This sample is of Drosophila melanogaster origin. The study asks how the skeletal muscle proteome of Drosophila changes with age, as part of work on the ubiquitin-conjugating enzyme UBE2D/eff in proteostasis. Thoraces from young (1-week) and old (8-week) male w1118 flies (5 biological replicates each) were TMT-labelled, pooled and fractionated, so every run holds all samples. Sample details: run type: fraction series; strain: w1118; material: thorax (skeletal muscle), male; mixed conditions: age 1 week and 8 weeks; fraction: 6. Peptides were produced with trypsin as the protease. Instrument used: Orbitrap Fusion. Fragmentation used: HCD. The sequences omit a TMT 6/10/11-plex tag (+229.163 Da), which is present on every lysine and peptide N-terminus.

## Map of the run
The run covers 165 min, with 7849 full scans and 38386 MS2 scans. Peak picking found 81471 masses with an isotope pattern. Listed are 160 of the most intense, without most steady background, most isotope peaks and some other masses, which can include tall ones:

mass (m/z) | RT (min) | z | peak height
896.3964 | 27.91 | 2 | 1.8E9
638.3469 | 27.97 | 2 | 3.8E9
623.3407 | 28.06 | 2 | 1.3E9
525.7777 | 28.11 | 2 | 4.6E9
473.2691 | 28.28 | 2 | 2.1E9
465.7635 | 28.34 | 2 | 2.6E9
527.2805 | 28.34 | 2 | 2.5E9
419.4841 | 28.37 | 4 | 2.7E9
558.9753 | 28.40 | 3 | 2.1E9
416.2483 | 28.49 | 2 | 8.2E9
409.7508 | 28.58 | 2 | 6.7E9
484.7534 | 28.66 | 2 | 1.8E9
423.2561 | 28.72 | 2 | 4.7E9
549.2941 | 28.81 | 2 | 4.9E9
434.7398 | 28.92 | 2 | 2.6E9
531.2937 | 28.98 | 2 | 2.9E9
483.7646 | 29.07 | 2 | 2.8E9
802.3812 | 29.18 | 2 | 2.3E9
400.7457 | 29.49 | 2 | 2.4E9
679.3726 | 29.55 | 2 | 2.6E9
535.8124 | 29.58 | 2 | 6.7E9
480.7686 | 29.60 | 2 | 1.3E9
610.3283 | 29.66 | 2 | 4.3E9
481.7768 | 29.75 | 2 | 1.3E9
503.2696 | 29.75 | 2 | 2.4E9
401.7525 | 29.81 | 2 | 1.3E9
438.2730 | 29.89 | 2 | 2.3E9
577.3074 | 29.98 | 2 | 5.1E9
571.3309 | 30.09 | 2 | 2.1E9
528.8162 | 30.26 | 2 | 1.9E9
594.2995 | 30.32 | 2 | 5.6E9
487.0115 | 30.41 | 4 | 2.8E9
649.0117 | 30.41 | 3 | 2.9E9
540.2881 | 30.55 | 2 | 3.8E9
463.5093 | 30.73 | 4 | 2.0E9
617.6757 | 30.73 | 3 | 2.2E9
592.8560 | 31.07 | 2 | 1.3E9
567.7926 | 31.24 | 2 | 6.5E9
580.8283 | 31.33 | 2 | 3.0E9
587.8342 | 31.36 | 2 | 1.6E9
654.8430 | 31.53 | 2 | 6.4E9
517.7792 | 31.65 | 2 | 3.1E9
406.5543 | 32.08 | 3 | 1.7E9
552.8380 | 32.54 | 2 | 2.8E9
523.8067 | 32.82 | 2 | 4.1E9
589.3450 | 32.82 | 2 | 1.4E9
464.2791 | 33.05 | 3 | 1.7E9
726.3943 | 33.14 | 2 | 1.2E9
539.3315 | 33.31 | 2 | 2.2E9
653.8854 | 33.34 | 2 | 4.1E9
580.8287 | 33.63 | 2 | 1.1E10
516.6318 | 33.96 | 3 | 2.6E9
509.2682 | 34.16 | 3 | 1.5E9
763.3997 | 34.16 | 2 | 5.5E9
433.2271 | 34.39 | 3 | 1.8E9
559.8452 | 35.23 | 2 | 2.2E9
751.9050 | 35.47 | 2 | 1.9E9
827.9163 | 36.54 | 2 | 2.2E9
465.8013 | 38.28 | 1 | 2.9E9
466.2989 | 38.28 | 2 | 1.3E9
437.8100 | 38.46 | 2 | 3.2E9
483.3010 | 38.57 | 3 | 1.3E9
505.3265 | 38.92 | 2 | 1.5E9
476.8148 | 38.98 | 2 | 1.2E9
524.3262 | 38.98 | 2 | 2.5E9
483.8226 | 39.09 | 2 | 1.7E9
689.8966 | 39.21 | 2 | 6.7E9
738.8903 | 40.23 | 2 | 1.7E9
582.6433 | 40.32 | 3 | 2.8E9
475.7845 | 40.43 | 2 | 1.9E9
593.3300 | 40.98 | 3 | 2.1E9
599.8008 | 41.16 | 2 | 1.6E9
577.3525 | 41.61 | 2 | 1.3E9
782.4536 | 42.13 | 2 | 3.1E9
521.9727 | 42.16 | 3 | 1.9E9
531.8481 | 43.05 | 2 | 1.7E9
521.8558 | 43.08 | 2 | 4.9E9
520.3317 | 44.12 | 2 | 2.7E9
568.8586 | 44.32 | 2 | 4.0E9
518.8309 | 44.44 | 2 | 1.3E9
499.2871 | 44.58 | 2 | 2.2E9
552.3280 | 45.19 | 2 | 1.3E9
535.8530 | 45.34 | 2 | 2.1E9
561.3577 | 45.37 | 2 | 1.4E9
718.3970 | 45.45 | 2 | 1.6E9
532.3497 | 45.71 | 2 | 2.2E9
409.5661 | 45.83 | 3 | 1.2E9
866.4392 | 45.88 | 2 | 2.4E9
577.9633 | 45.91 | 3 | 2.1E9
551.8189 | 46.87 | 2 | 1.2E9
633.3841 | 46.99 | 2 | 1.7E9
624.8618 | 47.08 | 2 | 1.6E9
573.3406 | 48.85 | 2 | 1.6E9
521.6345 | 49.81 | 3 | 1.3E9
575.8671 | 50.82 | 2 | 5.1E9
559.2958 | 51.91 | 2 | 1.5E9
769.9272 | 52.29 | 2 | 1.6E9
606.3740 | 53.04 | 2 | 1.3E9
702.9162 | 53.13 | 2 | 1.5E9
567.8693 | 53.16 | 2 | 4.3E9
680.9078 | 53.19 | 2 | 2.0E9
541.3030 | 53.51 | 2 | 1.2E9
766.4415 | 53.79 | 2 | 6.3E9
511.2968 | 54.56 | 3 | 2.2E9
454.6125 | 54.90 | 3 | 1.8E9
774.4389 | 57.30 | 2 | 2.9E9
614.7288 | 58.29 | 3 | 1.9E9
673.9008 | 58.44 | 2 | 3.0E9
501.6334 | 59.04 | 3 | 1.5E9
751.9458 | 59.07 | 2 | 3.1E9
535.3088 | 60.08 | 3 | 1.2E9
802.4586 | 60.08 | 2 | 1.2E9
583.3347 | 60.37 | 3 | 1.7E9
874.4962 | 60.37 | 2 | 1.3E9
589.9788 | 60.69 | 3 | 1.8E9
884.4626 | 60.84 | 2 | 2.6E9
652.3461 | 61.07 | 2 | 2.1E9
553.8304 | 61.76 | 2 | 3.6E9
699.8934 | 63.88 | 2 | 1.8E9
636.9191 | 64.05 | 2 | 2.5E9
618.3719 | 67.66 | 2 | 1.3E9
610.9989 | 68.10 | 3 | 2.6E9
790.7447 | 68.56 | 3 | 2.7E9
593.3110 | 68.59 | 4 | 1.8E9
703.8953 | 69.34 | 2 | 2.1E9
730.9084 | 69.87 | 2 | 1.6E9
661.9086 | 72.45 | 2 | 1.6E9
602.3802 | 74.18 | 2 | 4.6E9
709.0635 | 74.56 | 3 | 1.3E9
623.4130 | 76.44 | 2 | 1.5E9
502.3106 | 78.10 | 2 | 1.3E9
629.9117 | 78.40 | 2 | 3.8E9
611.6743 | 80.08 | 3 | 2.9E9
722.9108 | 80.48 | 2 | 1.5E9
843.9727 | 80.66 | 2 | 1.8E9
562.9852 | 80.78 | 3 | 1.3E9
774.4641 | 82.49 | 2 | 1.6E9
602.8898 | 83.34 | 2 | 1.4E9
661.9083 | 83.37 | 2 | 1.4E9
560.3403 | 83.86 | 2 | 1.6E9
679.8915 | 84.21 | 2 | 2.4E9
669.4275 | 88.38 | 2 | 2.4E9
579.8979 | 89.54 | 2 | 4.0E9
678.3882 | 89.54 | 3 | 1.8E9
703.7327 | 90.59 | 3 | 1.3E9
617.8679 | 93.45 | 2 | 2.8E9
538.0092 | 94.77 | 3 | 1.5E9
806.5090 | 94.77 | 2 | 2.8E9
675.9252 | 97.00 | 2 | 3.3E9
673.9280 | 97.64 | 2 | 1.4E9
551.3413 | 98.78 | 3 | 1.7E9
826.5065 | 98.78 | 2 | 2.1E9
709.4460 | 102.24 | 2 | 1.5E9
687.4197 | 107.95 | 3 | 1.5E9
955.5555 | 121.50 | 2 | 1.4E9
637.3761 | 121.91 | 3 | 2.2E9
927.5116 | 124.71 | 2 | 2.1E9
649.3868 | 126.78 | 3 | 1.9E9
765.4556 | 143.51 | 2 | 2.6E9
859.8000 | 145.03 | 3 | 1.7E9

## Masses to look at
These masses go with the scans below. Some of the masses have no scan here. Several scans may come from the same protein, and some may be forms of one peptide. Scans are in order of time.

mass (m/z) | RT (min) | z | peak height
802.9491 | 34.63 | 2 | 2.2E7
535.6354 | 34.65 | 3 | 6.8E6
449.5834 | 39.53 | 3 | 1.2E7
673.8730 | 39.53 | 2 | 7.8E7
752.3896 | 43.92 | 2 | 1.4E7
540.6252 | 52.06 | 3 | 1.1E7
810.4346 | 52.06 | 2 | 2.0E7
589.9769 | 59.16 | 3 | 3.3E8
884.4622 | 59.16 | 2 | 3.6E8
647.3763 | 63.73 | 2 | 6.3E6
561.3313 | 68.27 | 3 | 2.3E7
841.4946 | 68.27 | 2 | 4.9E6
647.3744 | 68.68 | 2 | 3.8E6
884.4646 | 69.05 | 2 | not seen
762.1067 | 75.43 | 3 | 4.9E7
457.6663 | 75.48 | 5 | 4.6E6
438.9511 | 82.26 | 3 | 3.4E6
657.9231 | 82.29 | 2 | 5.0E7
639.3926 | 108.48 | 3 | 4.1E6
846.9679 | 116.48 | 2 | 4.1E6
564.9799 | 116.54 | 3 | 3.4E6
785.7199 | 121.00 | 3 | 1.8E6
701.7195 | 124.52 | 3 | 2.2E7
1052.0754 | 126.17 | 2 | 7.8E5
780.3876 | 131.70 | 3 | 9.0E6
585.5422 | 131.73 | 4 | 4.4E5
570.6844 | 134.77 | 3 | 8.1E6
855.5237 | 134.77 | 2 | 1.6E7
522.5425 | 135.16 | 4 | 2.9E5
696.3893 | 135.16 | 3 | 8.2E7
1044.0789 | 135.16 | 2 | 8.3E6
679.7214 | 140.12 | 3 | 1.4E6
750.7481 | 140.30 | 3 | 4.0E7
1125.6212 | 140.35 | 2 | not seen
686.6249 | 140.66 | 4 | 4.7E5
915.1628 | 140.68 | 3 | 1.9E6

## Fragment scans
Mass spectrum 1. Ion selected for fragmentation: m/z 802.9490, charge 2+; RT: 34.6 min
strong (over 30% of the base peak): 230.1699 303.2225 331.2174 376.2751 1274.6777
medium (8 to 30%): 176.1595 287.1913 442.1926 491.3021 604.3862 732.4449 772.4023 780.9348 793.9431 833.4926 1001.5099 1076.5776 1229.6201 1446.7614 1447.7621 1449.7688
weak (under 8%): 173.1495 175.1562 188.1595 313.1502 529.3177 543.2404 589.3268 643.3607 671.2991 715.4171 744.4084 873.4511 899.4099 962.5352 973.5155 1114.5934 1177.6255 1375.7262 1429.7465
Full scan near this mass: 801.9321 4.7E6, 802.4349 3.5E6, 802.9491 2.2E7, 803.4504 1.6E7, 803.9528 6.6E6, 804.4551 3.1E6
Top candidate: TPTNETQIDK
Confidence: very strong
From: HDC03057 (HDC03057, Q6IH77)
Peak annotations: 230.1699 whole tag, 303.2225 a1, 313.1502 int(PTN), 331.2174 b1, 376.2751 y1, 442.1926 int(PTNE), 491.3021 y2, 529.3177 b3, 543.2404 int(PTNET), 604.3862 y3, 643.3607 b4, 671.2991 int(PTNETQ), 715.4171 y4-17, 732.4449 y4, 744.4084 a5, 772.4023 b5, 793.9431 p-18^2, 833.4926 y5, 873.4511 b6, 962.5352 y6, 973.5155 a7, 1001.5099 b7, 1076.5776 y7, 1114.5934 b8, 1177.6255 y8, 1229.6201 b9, 1274.6777 y9

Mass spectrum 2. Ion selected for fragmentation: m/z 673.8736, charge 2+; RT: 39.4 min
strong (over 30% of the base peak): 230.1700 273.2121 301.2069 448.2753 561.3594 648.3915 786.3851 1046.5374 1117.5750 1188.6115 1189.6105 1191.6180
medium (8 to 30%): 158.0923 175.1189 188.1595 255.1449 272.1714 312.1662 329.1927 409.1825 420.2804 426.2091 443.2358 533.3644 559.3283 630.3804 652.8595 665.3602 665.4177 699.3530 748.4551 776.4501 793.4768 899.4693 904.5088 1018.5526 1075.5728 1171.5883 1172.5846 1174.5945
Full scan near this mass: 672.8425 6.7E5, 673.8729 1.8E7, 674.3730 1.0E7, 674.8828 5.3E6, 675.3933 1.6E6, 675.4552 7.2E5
Top candidate: AFISQQNGPR
Confidence: weak
Close rivals: AFLSQQNGPR (weak)
I/L variants: identical fragment masses.
From: Pyridoxal kinase (CG4446, Q6NP32)
Peak annotations under the best match: 158.0923 y1-17, 175.1189 y1, 230.1700 whole tag, 255.1449 y2-17, 272.1714 y2, 273.2121 a1, 301.2069 b1, 312.1662 y3-17, 329.1927 y3, 420.2804 a2, 426.2091 y4-17, 443.2358 y4, 448.2753 b2, 533.3644 a3, 561.3594 b3, 630.3804 b4-18, 648.3915 b4, 665.3602 p-17^2, 699.3530 y6, 748.4551 a5, 776.4501 b5, 786.3851 y7, 899.4693 y8, 904.5088 b6, 1018.5526 b7, 1046.5374 y9, 1075.5728 b8

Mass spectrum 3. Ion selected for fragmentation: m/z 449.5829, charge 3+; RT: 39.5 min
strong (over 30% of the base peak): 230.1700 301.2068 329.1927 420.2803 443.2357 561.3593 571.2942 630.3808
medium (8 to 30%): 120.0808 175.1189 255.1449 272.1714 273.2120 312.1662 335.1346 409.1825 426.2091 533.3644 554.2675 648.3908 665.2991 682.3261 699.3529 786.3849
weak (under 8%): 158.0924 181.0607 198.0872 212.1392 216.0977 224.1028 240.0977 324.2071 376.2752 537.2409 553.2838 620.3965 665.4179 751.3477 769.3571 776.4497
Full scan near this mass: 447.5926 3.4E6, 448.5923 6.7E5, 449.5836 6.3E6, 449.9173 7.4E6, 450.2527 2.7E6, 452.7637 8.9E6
Top candidate: AFISQQNGPR
Confidence: weak
Close rivals: AFLSQQNGPR (weak)
I/L variants: identical fragment masses.
From: Pyridoxal kinase (CG4446, Q6NP32)
Peak annotations under the best match: 120.0808 imm(F), 158.0924 y1-17, 175.1189 y1, 198.0872 int(SQ-18), 216.0977 int(SQ), 230.1700 whole tag, 255.1449 y2-17, 272.1714 y2, 273.2120 a1, 301.2068 b1, 312.1662 y3-17, 329.1927 y3, 420.2803 a2, 426.2091 y4-17, 443.2357 y4, 533.3644 a3, 554.2675 y5-17, 561.3593 b3, 571.2942 y5, 620.3965 a4, 630.3808 b4-18, 648.3908 b4, 682.3261 y6-17, 699.3529 y6, 769.3571 y7-17, 776.4497 b5, 786.3849 y7

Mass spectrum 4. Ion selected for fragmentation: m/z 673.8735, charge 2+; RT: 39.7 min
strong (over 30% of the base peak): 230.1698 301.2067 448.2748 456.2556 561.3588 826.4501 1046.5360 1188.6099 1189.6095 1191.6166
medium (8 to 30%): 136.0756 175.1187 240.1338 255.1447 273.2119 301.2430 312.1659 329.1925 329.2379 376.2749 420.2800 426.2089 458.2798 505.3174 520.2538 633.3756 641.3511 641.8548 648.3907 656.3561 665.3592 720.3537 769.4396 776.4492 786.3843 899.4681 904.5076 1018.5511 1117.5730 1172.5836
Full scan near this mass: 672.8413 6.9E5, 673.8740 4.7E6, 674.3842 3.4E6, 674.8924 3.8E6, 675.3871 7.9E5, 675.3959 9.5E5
Top candidate: AFISQQNGPR
Confidence: weak
Close rivals: AFLSQQNGPR (weak)
I/L variants: identical fragment masses.
From: Pyridoxal kinase (CG4446, Q6NP32)
Peak annotations under the best match: 175.1187 y1, 230.1698 whole tag, 255.1447 y2-17, 273.2119 a1, 301.2067 b1, 312.1659 y3-17, 329.1925 y3, 420.2800 a2, 426.2089 y4-17, 448.2748 b2, 561.3588 b3, 648.3907 b4, 665.3592 p-17^2, 776.4492 b5, 786.3843 y7, 899.4681 y8, 904.5076 b6, 1018.5511 b7, 1046.5360 y9

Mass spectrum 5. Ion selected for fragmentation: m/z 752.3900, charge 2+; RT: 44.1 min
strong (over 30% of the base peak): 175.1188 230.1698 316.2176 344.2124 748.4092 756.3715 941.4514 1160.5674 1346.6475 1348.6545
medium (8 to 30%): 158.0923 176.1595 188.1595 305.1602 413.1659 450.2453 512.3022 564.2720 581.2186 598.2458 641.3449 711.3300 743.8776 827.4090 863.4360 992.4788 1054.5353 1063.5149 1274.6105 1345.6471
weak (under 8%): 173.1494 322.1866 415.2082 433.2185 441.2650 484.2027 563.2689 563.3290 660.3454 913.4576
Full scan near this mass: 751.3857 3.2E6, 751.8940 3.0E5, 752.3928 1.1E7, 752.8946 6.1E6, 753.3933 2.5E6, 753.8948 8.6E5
Top candidate: NPAEDANIQFR
Confidence: very strong
From: GH07340p (Dmel\CG7556, Q9VWL4)
Peak annotations: 158.0923 y1-17, 175.1188 y1, 230.1698 whole tag, 305.1602 y2-17, 316.2176 a1, 322.1866 y2, 344.2124 b1, 413.1659 int(PAED), 433.2185 y3-17, 441.2650 b2, 450.2453 y3, 484.2027 int(PAEDA), 512.3022 b3, 563.3290 y4, 598.2458 int(PAEDAN), 641.3449 b4, 660.3454 y5-17, 743.8776 p-17^2, 748.4092 y6, 756.3715 b5, 827.4090 b6, 863.4360 y7, 913.4576 a7, 941.4514 b7, 992.4788 y8, 1054.5353 b8, 1063.5149 y9, 1160.5674 y10

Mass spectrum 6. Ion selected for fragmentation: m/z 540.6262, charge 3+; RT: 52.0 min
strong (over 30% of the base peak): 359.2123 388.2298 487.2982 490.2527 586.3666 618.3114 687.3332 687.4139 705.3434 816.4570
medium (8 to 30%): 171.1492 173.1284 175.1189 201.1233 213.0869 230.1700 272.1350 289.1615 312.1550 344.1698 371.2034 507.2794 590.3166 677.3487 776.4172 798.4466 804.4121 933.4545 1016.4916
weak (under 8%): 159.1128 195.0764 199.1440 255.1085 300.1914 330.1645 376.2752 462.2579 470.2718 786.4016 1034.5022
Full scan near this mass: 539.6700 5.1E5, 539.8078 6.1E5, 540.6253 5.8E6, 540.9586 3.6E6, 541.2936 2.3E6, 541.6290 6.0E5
Top candidate: EMQSVETVVVNR
Confidence: very strong
From: GH10714p (Dmel\CG3842, Q9W404)
Peak annotations: 171.1492 int(VV-28), 173.1284 int(TV-28), 175.1189 y1, 199.1440 int(VV), 201.1233 int(TV), 230.1700 whole tag, 272.1350 y2-17, 289.1615 y2, 300.1914 int(TVV), 312.1550 int(VET-18), 330.1645 int(VET), 359.2123 b1, 371.2034 y3-17, 388.2298 y3, 462.2579 a2, 470.2718 y4-17, 487.2982 y4, 490.2527 b2, 586.3666 y5, 590.3166 a3, 618.3114 b3, 677.3487 a4, 687.3332 b4-18, 687.4139 y6, 705.3434 b4, 776.4172 a5, 786.4016 b5-18, 798.4466 y7-18, 804.4121 b5, 816.4570 y7, 933.4545 b6, 1016.4916 b7-18, 1034.5022 b7

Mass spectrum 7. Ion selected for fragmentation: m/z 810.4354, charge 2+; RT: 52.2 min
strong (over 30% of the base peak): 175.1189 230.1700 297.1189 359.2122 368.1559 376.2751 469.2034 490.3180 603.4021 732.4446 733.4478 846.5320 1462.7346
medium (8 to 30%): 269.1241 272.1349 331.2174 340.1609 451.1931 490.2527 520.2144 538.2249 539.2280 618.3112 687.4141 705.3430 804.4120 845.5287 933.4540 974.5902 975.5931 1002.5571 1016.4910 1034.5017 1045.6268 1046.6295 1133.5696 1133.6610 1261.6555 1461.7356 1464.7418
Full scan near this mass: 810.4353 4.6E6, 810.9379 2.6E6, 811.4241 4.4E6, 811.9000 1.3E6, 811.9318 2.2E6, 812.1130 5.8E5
Same neutral mass as scan 6, at another charge and at about the same time. Shared peaks include that scan's b2, b3, b4, b5, b6, b7, y1 and y6.
Top candidate: EMQSVETVVVNR
Confidence: very strong
From: GH10714p (Dmel\CG3842, Q9W404)
Peak annotations: 175.1189 y1, 230.1700 whole tag, 272.1349 y2-17, 331.2174 a1, 359.2122 b1, 490.2527 b2, 618.3112 b3, 687.4141 y6, 705.3430 b4, 804.4120 b5, 933.4540 b6, 1002.5571 y9, 1016.4910 b7-18, 1034.5017 b7, 1133.5696 b8, 1261.6555 y11

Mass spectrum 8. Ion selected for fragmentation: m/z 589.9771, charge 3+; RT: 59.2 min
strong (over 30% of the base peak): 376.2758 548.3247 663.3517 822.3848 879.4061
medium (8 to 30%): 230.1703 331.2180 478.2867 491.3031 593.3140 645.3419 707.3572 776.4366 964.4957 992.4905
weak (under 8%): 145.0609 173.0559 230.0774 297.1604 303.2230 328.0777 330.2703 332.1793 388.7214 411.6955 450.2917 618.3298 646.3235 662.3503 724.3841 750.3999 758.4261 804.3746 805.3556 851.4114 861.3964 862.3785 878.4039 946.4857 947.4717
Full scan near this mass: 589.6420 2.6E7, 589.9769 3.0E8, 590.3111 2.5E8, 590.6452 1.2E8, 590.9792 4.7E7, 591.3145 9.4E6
Top candidate: TFDNDGLIDGDK
Confidence: very strong
From: Myosin regulatory light chain 2 (Mlc2, P18432)
Peak annotations: 145.0609 int(DG-28), 173.0559 int(DG), 230.0774 int(DN), 230.1703 whole tag, 303.2230 a1, 331.2180 b1, 332.1793 y4^2, 376.2758 y1, 388.7214 y5^2, 450.2917 a2, 478.2867 b2, 491.3031 y2, 548.3247 y3, 593.3140 b3, 645.3419 y4-18, 646.3235 y4-17, 663.3517 y4, 707.3572 b4, 758.4261 y5-18, 776.4366 y5, 804.3746 b5-18, 805.3556 b5-17, 822.3848 b5, 851.4114 a6, 861.3964 b6-18, 862.3785 b6-17, 879.4061 b6, 964.4957 a7, 992.4905 b7

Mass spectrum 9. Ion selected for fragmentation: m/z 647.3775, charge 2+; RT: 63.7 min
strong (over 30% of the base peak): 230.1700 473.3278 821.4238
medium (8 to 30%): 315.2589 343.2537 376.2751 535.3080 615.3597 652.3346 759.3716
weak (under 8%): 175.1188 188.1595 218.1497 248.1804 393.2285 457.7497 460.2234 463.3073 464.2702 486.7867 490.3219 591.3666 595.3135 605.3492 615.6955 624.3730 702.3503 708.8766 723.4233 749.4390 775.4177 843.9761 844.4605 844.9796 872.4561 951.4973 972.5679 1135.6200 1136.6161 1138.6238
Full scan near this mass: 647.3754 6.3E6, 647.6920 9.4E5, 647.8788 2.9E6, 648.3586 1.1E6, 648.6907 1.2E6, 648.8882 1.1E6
Top candidate: LFSEDPK
Confidence: strong
From: Uncharacterized protein, isoform H (Dmel\CG7518, Q9VG05)
Peak annotations: 230.1700 whole tag, 315.2589 a1, 343.2537 b1, 376.2751 y1, 473.3278 y2, 490.3219 b2, 821.4238 b5, 951.4973 y6

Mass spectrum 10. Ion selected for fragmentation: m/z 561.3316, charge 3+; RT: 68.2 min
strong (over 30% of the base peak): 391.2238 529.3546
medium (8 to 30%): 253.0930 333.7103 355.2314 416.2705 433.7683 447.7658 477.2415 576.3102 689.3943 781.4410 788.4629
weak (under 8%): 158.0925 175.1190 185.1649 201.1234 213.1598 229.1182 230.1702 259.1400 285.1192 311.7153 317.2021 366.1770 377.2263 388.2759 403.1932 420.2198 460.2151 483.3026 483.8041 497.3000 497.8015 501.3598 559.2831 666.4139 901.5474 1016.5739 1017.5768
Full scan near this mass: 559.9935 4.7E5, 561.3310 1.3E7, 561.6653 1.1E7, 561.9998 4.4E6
Top candidate: SVIHDIVLVGGSTR
Confidence: very strong
From: Heat shock 70 kDa protein cognate 4 (Hsc70-4, P11147)
Peak annotations: 158.0925 y1-17, 175.1190 y1, 185.1649 int(VI-28), 201.1234 int(DI-28), 213.1598 int(VI), 229.1182 int(DI), 230.1702 whole tag, 253.0930 int(HD), 259.1400 y2-17, 317.2021 b1, 333.7103 b4^2, 366.1770 int(IHD), 388.2759 a2, 391.2238 b5^2, 403.1932 y4-17, 416.2705 b2, 420.2198 y4, 447.7658 b6^2, 460.2151 y5-17, 477.2415 y5, 497.3000 b7^2, 497.8015 b7^2 isotope, 501.3598 a3, 529.3546 b3, 559.2831 y6-17, 576.3102 y6, 666.4139 b4, 689.3943 y7, 781.4410 b5, 788.4629 y8, 901.5474 y9, 1016.5739 y10, 1017.5768 y10 isotope

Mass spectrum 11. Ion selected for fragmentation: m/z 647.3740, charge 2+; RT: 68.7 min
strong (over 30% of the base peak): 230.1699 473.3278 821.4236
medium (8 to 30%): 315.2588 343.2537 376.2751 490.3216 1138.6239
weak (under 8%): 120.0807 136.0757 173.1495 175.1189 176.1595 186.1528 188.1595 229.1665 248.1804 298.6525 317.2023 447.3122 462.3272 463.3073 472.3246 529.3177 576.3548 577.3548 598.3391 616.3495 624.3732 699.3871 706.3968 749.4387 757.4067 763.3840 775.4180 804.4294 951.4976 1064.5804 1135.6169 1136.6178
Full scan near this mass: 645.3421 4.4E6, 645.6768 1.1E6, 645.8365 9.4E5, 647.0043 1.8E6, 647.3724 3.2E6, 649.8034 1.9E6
The same precursor as scan 9, but 5 min later. The peaks in common include that scan's b1, b2, b5, y1, y2 and y6.
Top candidate: LFSEDPK
Confidence: very strong
From: Uncharacterized protein, isoform H (Dmel\CG7518, Q9VG05)
Peak annotations: 120.0807 imm(F), 230.1699 whole tag, 315.2588 a1, 343.2537 b1, 376.2751 y1, 462.3272 a2, 473.3278 y2, 490.3216 b2, 577.3548 b3, 699.3871 y4-18, 706.3968 b4, 804.4294 y5, 821.4236 b5, 951.4976 y6

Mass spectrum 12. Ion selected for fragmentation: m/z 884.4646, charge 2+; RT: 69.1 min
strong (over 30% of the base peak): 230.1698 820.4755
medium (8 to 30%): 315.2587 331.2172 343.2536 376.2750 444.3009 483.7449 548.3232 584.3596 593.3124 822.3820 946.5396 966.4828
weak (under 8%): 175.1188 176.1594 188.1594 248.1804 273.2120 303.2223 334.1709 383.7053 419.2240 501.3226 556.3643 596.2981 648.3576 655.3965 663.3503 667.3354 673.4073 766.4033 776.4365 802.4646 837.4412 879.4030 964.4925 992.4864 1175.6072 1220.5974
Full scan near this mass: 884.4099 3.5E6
The same neutral mass as scan 8, at another charge, but 10 min later. Recurring here: scan 8's b3, b5, b6, b7, y1, y3, y4 and y5.
Top candidate: TFDNDGLIDGDK
Confidence: very strong
From: Myosin regulatory light chain 2 (Mlc2, P18432)
Peak annotations: 230.1698 whole tag, 303.2223 a1, 331.2172 b1, 376.2750 y1, 548.3232 y3, 593.3124 b3, 663.3503 y4, 776.4365 y5, 822.3820 b5, 879.4030 b6, 946.5396 y7, 964.4925 a7, 992.4864 b7, 1175.6072 y9, 1220.5974 b9

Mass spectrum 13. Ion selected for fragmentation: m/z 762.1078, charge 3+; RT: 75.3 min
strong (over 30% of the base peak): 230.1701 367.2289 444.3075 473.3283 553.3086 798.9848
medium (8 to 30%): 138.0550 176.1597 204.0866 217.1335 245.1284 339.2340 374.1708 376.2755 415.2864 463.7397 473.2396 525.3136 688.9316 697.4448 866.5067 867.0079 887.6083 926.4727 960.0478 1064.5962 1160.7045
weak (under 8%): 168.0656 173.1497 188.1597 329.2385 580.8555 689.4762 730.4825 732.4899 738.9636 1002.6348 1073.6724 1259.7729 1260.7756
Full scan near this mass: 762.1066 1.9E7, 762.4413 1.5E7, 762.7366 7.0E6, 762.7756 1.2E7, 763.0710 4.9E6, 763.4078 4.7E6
Top candidate: HWPFEVVSADGKPK
Confidence: very strong
From: Heat shock 70 kDa protein cognate 4 (Hsc70-4, P11147)
Peak annotations: 217.1335 int(PF-28), 230.1701 whole tag, 245.1284 int(PF), 339.2340 a1, 367.2289 b1, 374.1708 int(PFE), 376.2755 y1, 415.2864 int(GK), 444.3075 y4^2, 463.7397 b5^2, 473.2396 int(PFEV), 473.3283 y2, 525.3136 a2, 553.3086 b2, 580.8555 y7^2, 866.5067 y12^2, 867.0079 y12^2 isotope, 887.6083 y4, 926.4727 b5, 1002.6348 y5, 1073.6724 y6, 1160.7045 y7, 1259.7729 y8, 1260.7756 y8 isotope

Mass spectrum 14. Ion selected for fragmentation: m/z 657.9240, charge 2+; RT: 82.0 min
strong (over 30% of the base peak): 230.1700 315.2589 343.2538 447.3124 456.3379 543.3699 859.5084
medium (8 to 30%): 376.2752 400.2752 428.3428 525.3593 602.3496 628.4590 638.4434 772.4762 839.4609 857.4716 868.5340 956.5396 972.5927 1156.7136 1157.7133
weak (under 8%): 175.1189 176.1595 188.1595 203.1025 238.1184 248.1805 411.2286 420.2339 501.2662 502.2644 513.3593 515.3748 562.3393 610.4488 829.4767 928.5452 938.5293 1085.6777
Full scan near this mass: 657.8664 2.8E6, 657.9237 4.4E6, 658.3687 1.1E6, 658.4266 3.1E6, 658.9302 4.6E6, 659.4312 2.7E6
Top candidate: LISIPDAK
Confidence: weak
Close rivals: LISLPDAK (weak)
I/L variants: identical fragment masses.
From: non-specific serine/threonine protein kinase (Ire1, A8JR46)
Peak annotations under the best match: 230.1700 whole tag, 315.2589 a1, 343.2538 b1, 376.2752 y1, 428.3428 a2, 447.3124 y2, 456.3379 b2, 515.3748 a3, 525.3593 b3-18, 543.3699 b3, 562.3393 y3, 638.4434 b4-18, 772.4762 y5, 859.5084 y6, 868.5340 b6, 972.5927 y7

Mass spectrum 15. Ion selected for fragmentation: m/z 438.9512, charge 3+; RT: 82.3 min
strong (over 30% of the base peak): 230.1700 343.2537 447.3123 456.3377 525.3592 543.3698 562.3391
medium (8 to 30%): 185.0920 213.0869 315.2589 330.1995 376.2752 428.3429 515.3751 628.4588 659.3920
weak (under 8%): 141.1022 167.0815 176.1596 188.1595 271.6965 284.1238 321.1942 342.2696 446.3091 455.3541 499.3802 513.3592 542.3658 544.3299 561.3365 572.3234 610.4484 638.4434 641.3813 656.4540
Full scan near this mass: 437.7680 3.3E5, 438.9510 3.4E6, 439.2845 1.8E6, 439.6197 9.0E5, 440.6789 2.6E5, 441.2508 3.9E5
Top candidate: LISIPDAK
Confidence: weak
Close rivals: LISLPDAK (weak)
I/L variants: identical fragment masses.
From: non-specific serine/threonine protein kinase (Ire1, A8JR46)
Peak annotations under the best match: 185.0920 int(PD-28), 213.0869 int(PD), 230.1700 whole tag, 284.1238 int(PDA), 315.2589 a1, 321.1942 y4-18^2, 330.1995 y4^2, 343.2537 b1, 376.2752 y1, 428.3429 a2, 447.3123 y2, 456.3377 b2, 515.3751 a3, 525.3592 b3-18, 543.3698 b3, 544.3299 y3-18, 562.3391 y3, 628.4588 a4, 638.4434 b4-18, 641.3813 y4-18, 656.4540 b4, 659.3920 y4

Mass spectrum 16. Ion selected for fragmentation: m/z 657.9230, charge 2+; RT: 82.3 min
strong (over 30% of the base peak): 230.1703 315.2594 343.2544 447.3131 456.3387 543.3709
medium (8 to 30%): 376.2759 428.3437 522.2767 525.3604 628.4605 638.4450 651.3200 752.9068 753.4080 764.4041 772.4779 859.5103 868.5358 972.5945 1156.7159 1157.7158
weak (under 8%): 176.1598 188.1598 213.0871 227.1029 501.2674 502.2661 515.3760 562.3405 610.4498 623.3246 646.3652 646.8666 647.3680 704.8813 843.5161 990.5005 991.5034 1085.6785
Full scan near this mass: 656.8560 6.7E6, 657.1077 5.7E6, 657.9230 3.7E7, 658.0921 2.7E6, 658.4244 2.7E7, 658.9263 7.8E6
Top candidate: LISIPDAK
Confidence: weak
Close rivals: LISLPDAK (weak)
I/L variants: identical fragment masses.
From: non-specific serine/threonine protein kinase (Ire1, A8JR46)
Peak annotations under the best match: 213.0871 int(PD), 230.1703 whole tag, 315.2594 a1, 343.2544 b1, 376.2759 y1, 428.3437 a2, 447.3131 y2, 456.3387 b2, 515.3760 a3, 525.3604 b3-18, 543.3709 b3, 562.3405 y3, 638.4450 b4-18, 772.4779 y5, 859.5103 y6, 868.5358 b6, 972.5945 y7

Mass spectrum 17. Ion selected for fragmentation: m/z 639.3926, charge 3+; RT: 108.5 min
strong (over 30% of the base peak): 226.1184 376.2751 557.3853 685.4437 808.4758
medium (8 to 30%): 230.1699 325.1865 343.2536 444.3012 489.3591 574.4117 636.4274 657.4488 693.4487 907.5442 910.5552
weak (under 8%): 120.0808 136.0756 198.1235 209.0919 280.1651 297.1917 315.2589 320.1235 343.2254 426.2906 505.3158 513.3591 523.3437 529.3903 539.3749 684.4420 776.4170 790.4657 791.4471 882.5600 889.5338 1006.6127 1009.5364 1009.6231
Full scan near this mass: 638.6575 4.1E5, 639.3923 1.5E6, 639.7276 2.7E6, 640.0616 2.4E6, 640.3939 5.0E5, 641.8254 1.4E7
Top candidate: ITLQPQVVDGFLK
Confidence: very strong
From: LD37516p (Dmel\CG11771, Q9VC06)
Peak annotations: 120.0808 imm(F), 198.1235 int(QP-28), 226.1184 int(QP), 230.1699 whole tag, 315.2589 a1, 320.1235 int(DGF), 325.1865 int(PQV), 343.2536 b1, 376.2751 y1, 426.2906 b2-18, 444.3012 b2, 489.3591 y2, 529.3903 a3, 539.3749 b3-18, 557.3853 b3, 636.4274 y3, 657.4488 a4, 685.4437 b4, 693.4487 y4, 790.4657 y5-18, 791.4471 y5-17, 808.4758 y5, 882.5600 a6, 889.5338 y6-18, 907.5442 y6, 910.5552 b6, 1006.6127 y7, 1009.6231 b7

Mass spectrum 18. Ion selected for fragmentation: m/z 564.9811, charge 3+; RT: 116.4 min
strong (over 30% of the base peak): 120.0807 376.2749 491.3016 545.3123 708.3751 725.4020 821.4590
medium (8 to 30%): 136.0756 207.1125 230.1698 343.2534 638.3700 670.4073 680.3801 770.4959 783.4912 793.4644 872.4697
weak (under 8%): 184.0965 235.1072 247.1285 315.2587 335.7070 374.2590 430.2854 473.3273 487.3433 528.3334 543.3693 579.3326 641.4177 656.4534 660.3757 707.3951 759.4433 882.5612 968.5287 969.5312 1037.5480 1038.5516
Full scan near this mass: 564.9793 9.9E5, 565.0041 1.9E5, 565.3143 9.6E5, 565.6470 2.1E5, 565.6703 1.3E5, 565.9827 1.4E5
Top candidate: ISDYIFSFDK
Confidence: very strong
From: Probable arginine--tRNA ligase, cytoplasmic (ArgRS, Q9VXN4)
Peak annotations: 120.0807 imm(F), 136.0756 imm(Y), 207.1125 int(FS-28), 230.1698 whole tag, 235.1072 int(FS), 315.2587 a1, 343.2534 b1, 376.2749 y1, 430.2854 b2, 491.3016 y2, 545.3123 b3, 638.3700 y3, 680.3801 a4, 707.3951 y4-18, 708.3751 b4, 725.4020 y4, 793.4644 a5, 821.4590 b5, 872.4697 y5, 968.5287 b6, 1037.5480 b7-18

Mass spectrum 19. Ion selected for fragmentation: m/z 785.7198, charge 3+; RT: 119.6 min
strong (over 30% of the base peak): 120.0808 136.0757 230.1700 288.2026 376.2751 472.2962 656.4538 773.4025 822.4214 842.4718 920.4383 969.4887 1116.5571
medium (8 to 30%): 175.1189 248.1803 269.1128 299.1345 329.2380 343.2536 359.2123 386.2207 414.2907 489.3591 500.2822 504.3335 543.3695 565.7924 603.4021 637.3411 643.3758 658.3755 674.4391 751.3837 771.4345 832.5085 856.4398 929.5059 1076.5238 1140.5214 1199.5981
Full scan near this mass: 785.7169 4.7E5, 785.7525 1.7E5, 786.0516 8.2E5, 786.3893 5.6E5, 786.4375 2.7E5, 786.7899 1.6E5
Top candidate: EIWDM[+15.9949]YGVFFANHPDLR
Confidence: very strong
From: NADH dehydrogenase [ubiquinone] iron-sulfur protein 3, mitochondrial (ND-30, Q9VZU4)
Peak annotations: 120.0808 imm(F), 136.0757 imm(Y), 175.1189 y1, 230.1700 whole tag, 288.2026 y2, 359.2123 b1, 472.2962 b2, 500.2822 y4, 637.3411 y5, 658.3755 b3, 751.3837 y6, 773.4025 b4, 822.4214 y7, 856.4398 b5-64, 920.4383 b5, 969.4887 y8, 1076.5238 b7-64, 1116.5571 y9, 1140.5214 b7

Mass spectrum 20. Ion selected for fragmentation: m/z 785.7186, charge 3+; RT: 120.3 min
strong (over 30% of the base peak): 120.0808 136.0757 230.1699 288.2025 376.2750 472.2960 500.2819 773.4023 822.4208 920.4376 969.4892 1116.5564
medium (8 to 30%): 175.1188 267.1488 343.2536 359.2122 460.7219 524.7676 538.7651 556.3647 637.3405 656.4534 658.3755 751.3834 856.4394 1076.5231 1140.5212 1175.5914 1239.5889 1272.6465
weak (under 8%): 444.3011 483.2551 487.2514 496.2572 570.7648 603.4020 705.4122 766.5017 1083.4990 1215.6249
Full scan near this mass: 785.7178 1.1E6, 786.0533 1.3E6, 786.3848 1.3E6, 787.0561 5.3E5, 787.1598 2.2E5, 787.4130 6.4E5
Same precursor as scan 19. Recurring here: scan 19's y1, y2, y4, y5, y6, y7, y8 and y9.
Top candidate: EIWDM[+15.9949]YGVFFANHPDLR
Confidence: very strong
From: NADH dehydrogenase [ubiquinone] iron-sulfur protein 3, mitochondrial (ND-30, Q9VZU4)
Peak annotations: 120.0808 imm(F), 136.0757 imm(Y), 175.1188 y1, 230.1699 whole tag, 288.2025 y2, 359.2122 b1, 444.3011 a2, 472.2960 b2, 483.2551 y4-17, 500.2819 y4, 637.3405 y5, 658.3755 b3, 751.3834 y6, 773.4023 b4, 822.4208 y7, 856.4394 b5-64, 920.4376 b5, 969.4892 y8, 1076.5231 b7-64, 1083.4990 b6, 1116.5564 y9, 1140.5212 b7, 1175.5914 b8-64, 1215.6249 y10, 1239.5889 b8, 1272.6465 y11

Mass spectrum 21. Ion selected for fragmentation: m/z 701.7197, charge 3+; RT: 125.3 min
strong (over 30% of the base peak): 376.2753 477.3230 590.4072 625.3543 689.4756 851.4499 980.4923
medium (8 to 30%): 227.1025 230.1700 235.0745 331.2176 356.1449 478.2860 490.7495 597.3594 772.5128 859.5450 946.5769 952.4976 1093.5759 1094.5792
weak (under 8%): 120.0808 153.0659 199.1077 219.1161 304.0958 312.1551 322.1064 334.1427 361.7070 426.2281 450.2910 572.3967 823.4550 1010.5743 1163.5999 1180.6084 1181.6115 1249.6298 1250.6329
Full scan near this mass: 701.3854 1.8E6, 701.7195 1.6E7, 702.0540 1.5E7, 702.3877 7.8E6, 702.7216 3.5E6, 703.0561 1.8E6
Top candidate: TFFPEEISSM[+15.9949]VLTK
Confidence: very strong
From: Heat shock 70 kDa protein cognate 4 (Hsc70-4, P11147)
Peak annotations: 120.0808 imm(F), 199.1077 int(PE-28), 227.1025 int(PE), 230.1700 whole tag, 235.0745 int(SM[+15.9949]), 304.0958 int(SSM[+15.9949]-18), 322.1064 int(SSM[+15.9949]), 331.2176 b1, 334.1427 int(SM[+15.9949]V), 356.1449 int(PEE), 376.2753 y1, 450.2910 a2, 477.3230 y2, 478.2860 b2, 572.3967 y3-18, 590.4072 y3, 597.3594 a3, 625.3543 b3, 689.4756 y4, 772.5128 y5-64, 823.4550 a5, 851.4499 b5, 859.5450 y6-64, 946.5769 y7-64, 952.4976 a6, 980.4923 b6, 1010.5743 y7, 1093.5759 b7, 1094.5792 b7 isotope, 1180.6084 b8, 1181.6115 b8 isotope, 1249.6298 b9-18, 1250.6329 b9-18 isotope

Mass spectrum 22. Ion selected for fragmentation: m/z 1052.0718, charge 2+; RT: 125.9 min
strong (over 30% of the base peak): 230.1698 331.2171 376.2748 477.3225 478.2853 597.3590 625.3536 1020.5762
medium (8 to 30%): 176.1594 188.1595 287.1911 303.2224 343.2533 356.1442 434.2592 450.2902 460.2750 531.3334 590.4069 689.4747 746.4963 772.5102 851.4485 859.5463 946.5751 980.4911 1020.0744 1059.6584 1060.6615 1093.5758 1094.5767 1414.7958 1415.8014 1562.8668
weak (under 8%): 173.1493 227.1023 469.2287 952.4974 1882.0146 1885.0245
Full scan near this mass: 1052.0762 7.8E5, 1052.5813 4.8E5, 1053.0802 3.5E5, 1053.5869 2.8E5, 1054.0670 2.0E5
The same neutral mass as scan 21, in a different charge state. The peaks in common include that scan's b3, b5, b6, b7, y1, y2, y3 and y4.
Top candidate: TFFPEEISSM[+15.9949]VLTK
Confidence: very strong
From: Heat shock 70 kDa protein cognate 4 (Hsc70-4, P11147)
Peak annotations: 227.1023 int(PE), 230.1698 whole tag, 303.2224 a1, 331.2171 b1, 356.1442 int(PEE), 376.2748 y1, 450.2902 a2, 460.2750 b2-18, 469.2287 int(PEEI), 477.3225 y2, 478.2853 b2, 590.4069 y3, 597.3590 a3, 625.3536 b3, 689.4747 y4, 772.5102 y5-64, 851.4485 b5, 859.5463 y6-64, 946.5751 y7-64, 952.4974 a6, 980.4911 b6, 1020.0744 p-64^2, 1059.6584 y8-64, 1060.6615 y8-64 isotope, 1093.5758 b7, 1094.5767 b7 isotope, 1414.7958 y11-64, 1415.8014 y11-64 isotope

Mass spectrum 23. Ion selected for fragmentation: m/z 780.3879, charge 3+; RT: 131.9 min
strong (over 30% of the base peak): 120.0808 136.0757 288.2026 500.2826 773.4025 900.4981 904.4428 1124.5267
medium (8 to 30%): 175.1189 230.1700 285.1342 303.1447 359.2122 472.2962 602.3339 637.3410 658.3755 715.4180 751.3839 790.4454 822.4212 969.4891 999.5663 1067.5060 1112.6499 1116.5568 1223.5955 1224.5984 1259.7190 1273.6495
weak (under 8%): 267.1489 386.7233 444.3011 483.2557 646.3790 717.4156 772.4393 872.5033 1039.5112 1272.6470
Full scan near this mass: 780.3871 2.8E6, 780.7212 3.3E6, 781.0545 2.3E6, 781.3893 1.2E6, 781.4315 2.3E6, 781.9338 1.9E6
Relative to scan 20, this peptide measures about 15.99 Da lighter. The peaks in common include that scan's y2, y4, y5, y6, y7, y8, y9 and y11. Shifted by that mass: scan 20's b5 to 904.4428, b6 to 1067.5060, b7 to 1124.5267, b8 to 1223.5955.
Top candidate: EIWDMYGVFFANHPDLR
Confidence: very strong
From: NADH dehydrogenase [ubiquinone] iron-sulfur protein 3, mitochondrial (ND-30, Q9VZU4)
Peak annotations: 120.0808 imm(F), 136.0757 imm(Y), 175.1189 y1, 230.1700 whole tag, 288.2026 y2, 359.2122 b1, 444.3011 a2, 472.2962 b2, 483.2557 y4-17, 500.2826 y4, 637.3410 y5, 658.3755 b3, 751.3839 y6, 773.4025 b4, 822.4212 y7, 904.4428 b5, 969.4891 y8, 1039.5112 a6, 1067.5060 b6, 1116.5568 y9, 1124.5267 b7, 1223.5955 b8, 1224.5984 b8 isotope, 1272.6470 y11, 1273.6495 y11 isotope

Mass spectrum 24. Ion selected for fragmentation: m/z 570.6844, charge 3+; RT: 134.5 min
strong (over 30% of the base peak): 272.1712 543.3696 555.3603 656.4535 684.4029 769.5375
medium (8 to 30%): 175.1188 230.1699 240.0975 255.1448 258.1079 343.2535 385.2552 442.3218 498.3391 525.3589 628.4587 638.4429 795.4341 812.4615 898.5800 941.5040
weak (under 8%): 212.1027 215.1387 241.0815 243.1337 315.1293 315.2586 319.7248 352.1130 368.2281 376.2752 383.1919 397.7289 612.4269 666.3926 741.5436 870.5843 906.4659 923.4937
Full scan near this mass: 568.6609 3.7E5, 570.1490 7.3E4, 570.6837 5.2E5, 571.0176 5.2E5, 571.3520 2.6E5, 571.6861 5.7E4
Top candidate: LVTLLEQEGIIPR
Confidence: very strong
From: RE15281p (Papss-RD, C9QP52)
Peak annotations: 175.1188 y1, 215.1387 int(TL), 230.1699 whole tag, 240.0975 int(EQ-18), 243.1337 int(LE), 255.1448 y2-17, 258.1079 int(EQ), 272.1712 y2, 315.1293 int(QEG), 315.2586 a1, 343.2535 b1, 368.2281 y3-17, 385.2552 y3, 397.7289 y7-18^2, 442.3218 b2, 498.3391 y4, 525.3589 b3-18, 543.3696 b3, 555.3603 y5, 628.4587 a4, 638.4429 b4-18, 656.4535 b4, 666.3926 y6-18, 684.4029 y6, 741.5436 a5, 769.5375 b5, 795.4341 y7-17, 812.4615 y7, 870.5843 a6, 898.5800 b6, 923.4937 y8-18, 941.5040 y8

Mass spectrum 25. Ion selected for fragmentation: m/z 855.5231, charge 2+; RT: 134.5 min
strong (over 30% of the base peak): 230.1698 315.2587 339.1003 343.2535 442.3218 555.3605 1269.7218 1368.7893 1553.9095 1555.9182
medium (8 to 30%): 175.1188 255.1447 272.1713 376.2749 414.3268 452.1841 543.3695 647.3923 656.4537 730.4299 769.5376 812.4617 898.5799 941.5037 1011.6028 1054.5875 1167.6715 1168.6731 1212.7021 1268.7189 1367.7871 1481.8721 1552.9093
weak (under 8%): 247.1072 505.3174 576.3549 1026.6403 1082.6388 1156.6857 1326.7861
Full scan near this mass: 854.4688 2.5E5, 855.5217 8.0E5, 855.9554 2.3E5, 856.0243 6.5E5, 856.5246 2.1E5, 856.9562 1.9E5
Same neutral mass as scan 24, at another charge and at about the same time. Shared peaks include that scan's b4, b5, b6, y1, y2, y5, y7 and y8.
Top candidate: LVTLLEQEGIIPR
Confidence: very strong
From: RE15281p (Papss-RD, C9QP52)
Peak annotations: 175.1188 y1, 230.1698 whole tag, 255.1447 y2-17, 272.1713 y2, 315.2587 a1, 343.2535 b1, 414.3268 a2, 442.3218 b2, 543.3695 b3, 555.3605 y5, 656.4537 b4, 769.5376 b5, 812.4617 y7, 898.5799 b6, 941.5037 y8, 1026.6403 b7, 1054.5875 y9, 1167.6715 y10, 1168.6731 y10 isotope, 1212.7021 b9, 1268.7189 y11, 1269.7218 y11 isotope, 1367.7871 y12

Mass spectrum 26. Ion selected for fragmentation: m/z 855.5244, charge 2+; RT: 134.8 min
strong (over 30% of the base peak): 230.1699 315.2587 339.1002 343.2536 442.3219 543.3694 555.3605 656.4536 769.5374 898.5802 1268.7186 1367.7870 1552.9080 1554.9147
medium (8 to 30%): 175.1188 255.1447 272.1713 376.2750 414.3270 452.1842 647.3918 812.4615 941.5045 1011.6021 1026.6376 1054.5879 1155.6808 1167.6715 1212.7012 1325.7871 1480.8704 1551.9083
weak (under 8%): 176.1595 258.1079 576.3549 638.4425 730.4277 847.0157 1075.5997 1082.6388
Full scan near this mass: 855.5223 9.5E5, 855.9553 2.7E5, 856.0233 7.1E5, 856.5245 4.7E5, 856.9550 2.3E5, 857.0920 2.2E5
The same precursor as scan 25 and at about the same time. The peaks in common include scan 25's y2, y5, y7, y8, y9, y10, y11 and y12.
Top candidate: LVTLLEQEGIIPR
Confidence: very strong
From: RE15281p (Papss-RD, C9QP52)
Peak annotations: 175.1188 y1, 230.1699 whole tag, 255.1447 y2-17, 258.1079 int(EQ), 272.1713 y2, 315.2587 a1, 343.2536 b1, 414.3270 a2, 442.3219 b2, 543.3694 b3, 555.3605 y5, 638.4425 b4-18, 656.4536 b4, 769.5374 b5, 812.4615 y7, 898.5802 b6, 941.5045 y8, 1026.6376 b7, 1054.5879 y9, 1155.6808 b8, 1167.6715 y10, 1212.7012 b9, 1268.7186 y11, 1325.7871 b10, 1367.7870 y12

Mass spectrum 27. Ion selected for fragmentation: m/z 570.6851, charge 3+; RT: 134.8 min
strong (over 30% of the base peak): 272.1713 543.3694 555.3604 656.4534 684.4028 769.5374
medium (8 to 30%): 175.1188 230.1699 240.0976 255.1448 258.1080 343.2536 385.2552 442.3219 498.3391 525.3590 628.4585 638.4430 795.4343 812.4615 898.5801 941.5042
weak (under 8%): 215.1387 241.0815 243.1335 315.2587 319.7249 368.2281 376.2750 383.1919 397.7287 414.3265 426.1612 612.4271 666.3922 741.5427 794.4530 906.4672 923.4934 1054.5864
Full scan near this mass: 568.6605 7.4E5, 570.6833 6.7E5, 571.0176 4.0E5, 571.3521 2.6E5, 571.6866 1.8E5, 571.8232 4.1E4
The same neutral mass as scan 26, at another charge and at about the same time. Shared peaks include scan 26's b5, b6, y1, y2, y5, y7, y8 and y9.
Top candidate: LVTLLEQEGIIPR
Confidence: very strong
From: RE15281p (Papss-RD, C9QP52)
Peak annotations: 175.1188 y1, 215.1387 int(TL), 230.1699 whole tag, 240.0976 int(EQ-18), 243.1335 int(LE), 255.1448 y2-17, 258.1080 int(EQ), 272.1713 y2, 315.2587 a1, 343.2536 b1, 368.2281 y3-17, 385.2552 y3, 397.7287 y7-18^2, 414.3265 a2, 442.3219 b2, 498.3391 y4, 525.3590 b3-18, 543.3694 b3, 555.3604 y5, 628.4585 a4, 638.4430 b4-18, 656.4534 b4, 666.3922 y6-18, 684.4028 y6, 741.5427 a5, 769.5374 b5, 794.4530 y7-18, 795.4343 y7-17, 812.4615 y7, 898.5801 b6, 923.4934 y8-18, 941.5042 y8, 1054.5864 y9

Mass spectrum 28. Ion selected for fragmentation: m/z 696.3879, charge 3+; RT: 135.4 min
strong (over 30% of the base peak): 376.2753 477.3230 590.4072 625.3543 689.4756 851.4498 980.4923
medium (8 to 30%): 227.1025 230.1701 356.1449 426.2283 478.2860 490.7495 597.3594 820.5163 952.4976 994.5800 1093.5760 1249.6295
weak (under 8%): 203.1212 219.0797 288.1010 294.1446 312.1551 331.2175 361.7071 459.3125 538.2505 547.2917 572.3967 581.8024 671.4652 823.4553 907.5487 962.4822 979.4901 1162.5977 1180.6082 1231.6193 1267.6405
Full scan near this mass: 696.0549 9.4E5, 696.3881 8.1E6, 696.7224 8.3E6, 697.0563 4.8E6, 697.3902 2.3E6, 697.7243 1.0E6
Relative to scan 22, this peptide measures about 15.99 Da lighter. Recurring here: that scan's b3, b5, b6, b7, y1, y2, y3 and y4.
Top candidate: TFFPEEISSMVLTK
Confidence: very strong
From: Heat shock 70 kDa protein cognate 4 (Hsc70-4, P11147)
Peak annotations: 219.0797 int(SM), 227.1025 int(PE), 230.1701 whole tag, 331.2175 b1, 356.1449 int(PEE), 376.2753 y1, 459.3125 y2-18, 477.3230 y2, 478.2860 b2, 572.3967 y3-18, 590.4072 y3, 597.3594 a3, 625.3543 b3, 671.4652 y4-18, 689.4756 y4, 820.5163 y5, 823.4553 a5, 851.4498 b5, 907.5487 y6, 952.4976 a6, 962.4822 b6-18, 980.4923 b6, 994.5800 y7, 1093.5760 b7, 1162.5977 b8-18, 1180.6082 b8, 1249.6295 b9-18, 1267.6405 b9

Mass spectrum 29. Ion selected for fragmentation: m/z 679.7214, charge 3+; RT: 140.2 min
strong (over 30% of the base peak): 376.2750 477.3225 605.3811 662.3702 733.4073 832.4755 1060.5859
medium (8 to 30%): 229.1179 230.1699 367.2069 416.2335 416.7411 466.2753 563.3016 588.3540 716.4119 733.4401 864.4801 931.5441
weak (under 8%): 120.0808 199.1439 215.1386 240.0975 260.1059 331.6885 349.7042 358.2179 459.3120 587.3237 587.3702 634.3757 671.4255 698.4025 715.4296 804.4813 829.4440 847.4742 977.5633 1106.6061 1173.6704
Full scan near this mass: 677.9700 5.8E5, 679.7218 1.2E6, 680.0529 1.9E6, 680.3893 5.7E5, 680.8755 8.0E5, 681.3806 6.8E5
Top candidate: ADFVAVVELMQQTK
Confidence: very strong
From: NAD(P)H-hydrate epimerase (Naxe, Q9W2Y3)
Peak annotations: 120.0808 imm(F), 199.1439 int(VV), 229.1179 int(VE), 230.1699 whole tag, 260.1059 int(MQ), 358.2179 y4-18^2, 376.2750 y1, 416.2335 b2, 459.3120 y2-18, 477.3225 y2, 563.3016 b3, 587.3702 y3-18, 588.3540 y3-17, 605.3811 y3, 634.3757 a4, 662.3702 b4, 715.4296 y4-18, 716.4119 y4-17, 733.4073 b5, 733.4401 y4, 804.4813 a6, 832.4755 b6, 864.4801 y5, 931.5441 b7, 977.5633 y6, 1060.5859 b8, 1106.6061 y7, 1173.6704 b9

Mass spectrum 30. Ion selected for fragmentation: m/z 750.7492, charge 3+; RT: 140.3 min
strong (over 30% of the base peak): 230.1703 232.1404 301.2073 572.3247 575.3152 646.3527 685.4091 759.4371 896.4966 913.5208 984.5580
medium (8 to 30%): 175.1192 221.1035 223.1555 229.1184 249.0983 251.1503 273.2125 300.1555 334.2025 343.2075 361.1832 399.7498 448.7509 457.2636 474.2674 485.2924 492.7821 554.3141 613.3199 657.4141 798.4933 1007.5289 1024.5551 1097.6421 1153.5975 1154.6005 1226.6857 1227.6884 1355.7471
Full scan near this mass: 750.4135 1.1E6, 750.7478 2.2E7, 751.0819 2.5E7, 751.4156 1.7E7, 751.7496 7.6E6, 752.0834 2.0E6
Top candidate: APSSLLDALEQHLATLEGR
Confidence: very strong
From: MIP05850p (lap-RB, C1C3H4)
Peak annotations: 175.1192 y1, 223.1555 int(HL-28), 229.1184 int(LD), 230.1703 whole tag, 232.1404 y2, 251.1503 int(HL), 273.2125 a1, 300.1555 int(LDA), 301.2073 b1, 361.1832 y3, 448.7509 y8^2, 474.2674 y4, 485.2924 b3, 554.3141 b4-18, 572.3247 b4, 575.3152 y5, 613.3199 int(PSSLLD), 646.3527 y6, 657.4141 a5, 685.4091 b5, 759.4371 y7, 798.4933 b6, 896.4966 y8, 913.5208 b7, 984.5580 b8, 1007.5289 y9-17, 1024.5551 y9, 1097.6421 b9, 1153.5975 y10, 1154.6005 y10 isotope, 1226.6857 b10, 1227.6884 b10 isotope

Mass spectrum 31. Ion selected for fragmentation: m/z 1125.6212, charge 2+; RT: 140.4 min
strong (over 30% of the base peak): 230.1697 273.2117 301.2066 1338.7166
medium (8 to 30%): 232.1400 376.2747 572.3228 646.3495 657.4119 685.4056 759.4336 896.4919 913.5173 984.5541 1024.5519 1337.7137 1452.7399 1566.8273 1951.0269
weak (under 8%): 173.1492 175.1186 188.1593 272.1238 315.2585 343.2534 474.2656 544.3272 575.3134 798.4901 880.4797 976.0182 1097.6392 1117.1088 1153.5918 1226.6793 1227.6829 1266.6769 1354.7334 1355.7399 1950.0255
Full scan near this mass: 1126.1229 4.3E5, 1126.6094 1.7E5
The same neutral mass as scan 30, in a different charge state and at about the same time. Shared peaks include that scan's y2, y4, y5, y6, y7, y8, y9 and y10.
Top candidate: APSSLLDALEQHLATLEGR
Confidence: very strong
From: MIP05850p (lap-RB, C1C3H4)
Peak annotations: 175.1186 y1, 230.1697 whole tag, 232.1400 y2, 272.1238 int(PSS), 273.2117 a1, 301.2066 b1, 474.2656 y4, 544.3272 a4, 572.3228 b4, 575.3134 y5, 646.3495 y6, 657.4119 a5, 685.4056 b5, 759.4336 y7, 798.4901 b6, 880.4797 b15-17^2, 896.4919 y8, 913.5173 b7, 984.5541 b8, 1024.5519 y9, 1097.6392 b9, 1117.1088 p-17^2, 1153.5918 y10, 1226.6793 b10, 1227.6829 b10 isotope, 1266.6769 y11, 1337.7137 y12, 1338.7166 y12 isotope, 1354.7334 b11, 1355.7399 b11 isotope, 1452.7399 y13, 1950.0255 y18

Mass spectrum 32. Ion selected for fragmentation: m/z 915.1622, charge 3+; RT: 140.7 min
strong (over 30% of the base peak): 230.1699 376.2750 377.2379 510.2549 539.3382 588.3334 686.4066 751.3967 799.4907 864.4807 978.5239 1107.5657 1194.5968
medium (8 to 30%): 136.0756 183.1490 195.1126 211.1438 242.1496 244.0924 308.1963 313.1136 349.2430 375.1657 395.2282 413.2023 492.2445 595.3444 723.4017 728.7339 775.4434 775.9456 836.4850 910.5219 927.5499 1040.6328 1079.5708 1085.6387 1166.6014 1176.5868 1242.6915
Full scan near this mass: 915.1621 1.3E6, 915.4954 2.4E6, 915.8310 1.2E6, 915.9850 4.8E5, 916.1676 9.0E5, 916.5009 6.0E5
Top candidate: FPNYLNESPPISDLQLFYK
Confidence: very strong
From: Probable arginine--tRNA ligase, cytoplasmic (ArgRS, Q9VXN4)
Peak annotations: 136.0756 imm(Y), 183.1490 int(PI-28), 195.1126 int(PP), 211.1438 int(PI), 230.1699 whole tag, 242.1496 int(LQ), 244.0924 int(NE), 308.1963 int(PPI), 349.2430 a1, 375.1657 int(PNY), 376.2750 y1, 377.2379 b1, 395.2282 int(SPPI), 413.2023 int(PISD), 510.2549 int(PPISD), 539.3382 y2, 588.3334 b3, 686.4066 y3, 723.4017 a4, 751.3967 b4, 775.4434 y11^2, 775.9456 y11^2 isotope, 799.4907 y4, 836.4850 a5, 864.4807 b5, 910.5219 y5-17, 927.5499 y5, 978.5239 b6, 1040.6328 y6, 1079.5708 a7, 1107.5657 b7, 1166.6014 a8, 1176.5868 b8-18, 1194.5968 b8, 1242.6915 y8

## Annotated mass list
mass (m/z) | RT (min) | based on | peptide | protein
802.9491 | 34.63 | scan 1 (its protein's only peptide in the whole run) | TPTNETQIDK | HDC03057 (Q6IH77) (rests on one peptide)
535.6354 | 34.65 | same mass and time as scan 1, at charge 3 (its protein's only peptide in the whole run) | TPTNETQIDK | HDC03057 (Q6IH77) (rests on one peptide)
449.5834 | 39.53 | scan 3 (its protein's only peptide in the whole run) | AFISQQNGPR (I or L uncertain) | Pyridoxal kinase (Q6NP32) (rests on one peptide)
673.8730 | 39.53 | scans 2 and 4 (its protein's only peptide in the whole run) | AFISQQNGPR (I or L uncertain) | Pyridoxal kinase (Q6NP32) (rests on one peptide)
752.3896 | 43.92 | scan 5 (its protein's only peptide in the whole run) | NPAEDANIQFR | GH07340p (Q9VWL4) (rests on one peptide)
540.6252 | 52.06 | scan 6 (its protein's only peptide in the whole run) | EMQSVETVVVNR | GH10714p (Q9W404) (rests on one peptide)
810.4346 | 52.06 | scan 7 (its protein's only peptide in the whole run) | EMQSVETVVVNR | GH10714p (Q9W404) (rests on one peptide)
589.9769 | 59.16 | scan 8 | TFDNDGLIDGDK | Mlc2
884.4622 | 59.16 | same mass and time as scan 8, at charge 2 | TFDNDGLIDGDK | Mlc2
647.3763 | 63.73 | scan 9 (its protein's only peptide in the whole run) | LFSEDPK | Uncharacterized protein, isoform H (Q9VG05) (rests on one peptide)
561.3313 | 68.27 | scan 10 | SVIHDIVLVGGSTR | Hsc70-4
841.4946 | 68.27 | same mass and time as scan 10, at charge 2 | SVIHDIVLVGGSTR | Hsc70-4
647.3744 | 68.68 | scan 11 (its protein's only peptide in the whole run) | LFSEDPK | Uncharacterized protein, isoform H (Q9VG05) (rests on one peptide)
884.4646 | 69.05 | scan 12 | TFDNDGLIDGDK | Mlc2
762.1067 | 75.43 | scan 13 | HWPFEVVSADGKPK | Hsc70-4
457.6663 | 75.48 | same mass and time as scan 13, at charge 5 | HWPFEVVSADGKPK | Hsc70-4
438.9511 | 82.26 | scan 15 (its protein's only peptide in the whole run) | LISIPDAK (I or L uncertain) | Ire1 (rests on one peptide)
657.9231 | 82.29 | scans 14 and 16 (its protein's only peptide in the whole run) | LISIPDAK (I or L uncertain) | Ire1 (rests on one peptide)
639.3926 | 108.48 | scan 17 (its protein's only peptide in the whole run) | ITLQPQVVDGFLK | LD37516p (Q9VC06) (rests on one peptide)
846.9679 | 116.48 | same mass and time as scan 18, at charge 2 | ISDYIFSFDK | ArgRS
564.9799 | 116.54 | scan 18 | ISDYIFSFDK | ArgRS
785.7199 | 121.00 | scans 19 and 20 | EIWDM[+15.9949]YGVFFANHPDLR | ND-30
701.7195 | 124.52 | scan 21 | TFFPEEISSM[+15.9949]VLTK | Hsc70-4
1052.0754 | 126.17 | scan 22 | TFFPEEISSM[+15.9949]VLTK | Hsc70-4
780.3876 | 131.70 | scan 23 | EIWDMYGVFFANHPDLR | ND-30
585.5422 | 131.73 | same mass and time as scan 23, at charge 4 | EIWDMYGVFFANHPDLR | ND-30
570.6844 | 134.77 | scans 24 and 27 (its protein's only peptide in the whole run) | LVTLLEQEGIIPR | Papss-RD (rests on one peptide)
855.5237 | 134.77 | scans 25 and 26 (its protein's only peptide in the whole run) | LVTLLEQEGIIPR | Papss-RD (rests on one peptide)
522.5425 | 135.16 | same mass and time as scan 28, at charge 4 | TFFPEEISSMVLTK | Hsc70-4
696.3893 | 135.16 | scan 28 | TFFPEEISSMVLTK | Hsc70-4
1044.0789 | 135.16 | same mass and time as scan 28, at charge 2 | TFFPEEISSMVLTK | Hsc70-4
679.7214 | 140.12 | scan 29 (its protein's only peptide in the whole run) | ADFVAVVELMQQTK | Naxe (rests on one peptide)
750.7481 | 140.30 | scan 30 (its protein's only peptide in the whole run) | APSSLLDALEQHLATLEGR | lap-RB (rests on one peptide)
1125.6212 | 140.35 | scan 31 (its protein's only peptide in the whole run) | APSSLLDALEQHLATLEGR | lap-RB (rests on one peptide)
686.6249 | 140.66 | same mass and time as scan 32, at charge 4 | FPNYLNESPPISDLQLFYK | ArgRS
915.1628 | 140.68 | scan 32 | FPNYLNESPPISDLQLFYK | ArgRS

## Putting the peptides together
- Scans 10, 13, 21, 22 and 28: 3 peptides of Heat shock 70 kDa protein cognate 4 (Hsc70-4, P11147). These scans cover residues 89-102, 113-126 and 329-342 of its 651 residues.
- Scans 18 and 32: 2 peptides of Probable arginine--tRNA ligase, cytoplasmic (ArgRS, Q9VXN4). These scans cover residues 260-278 and 519-528 of its 665 residues.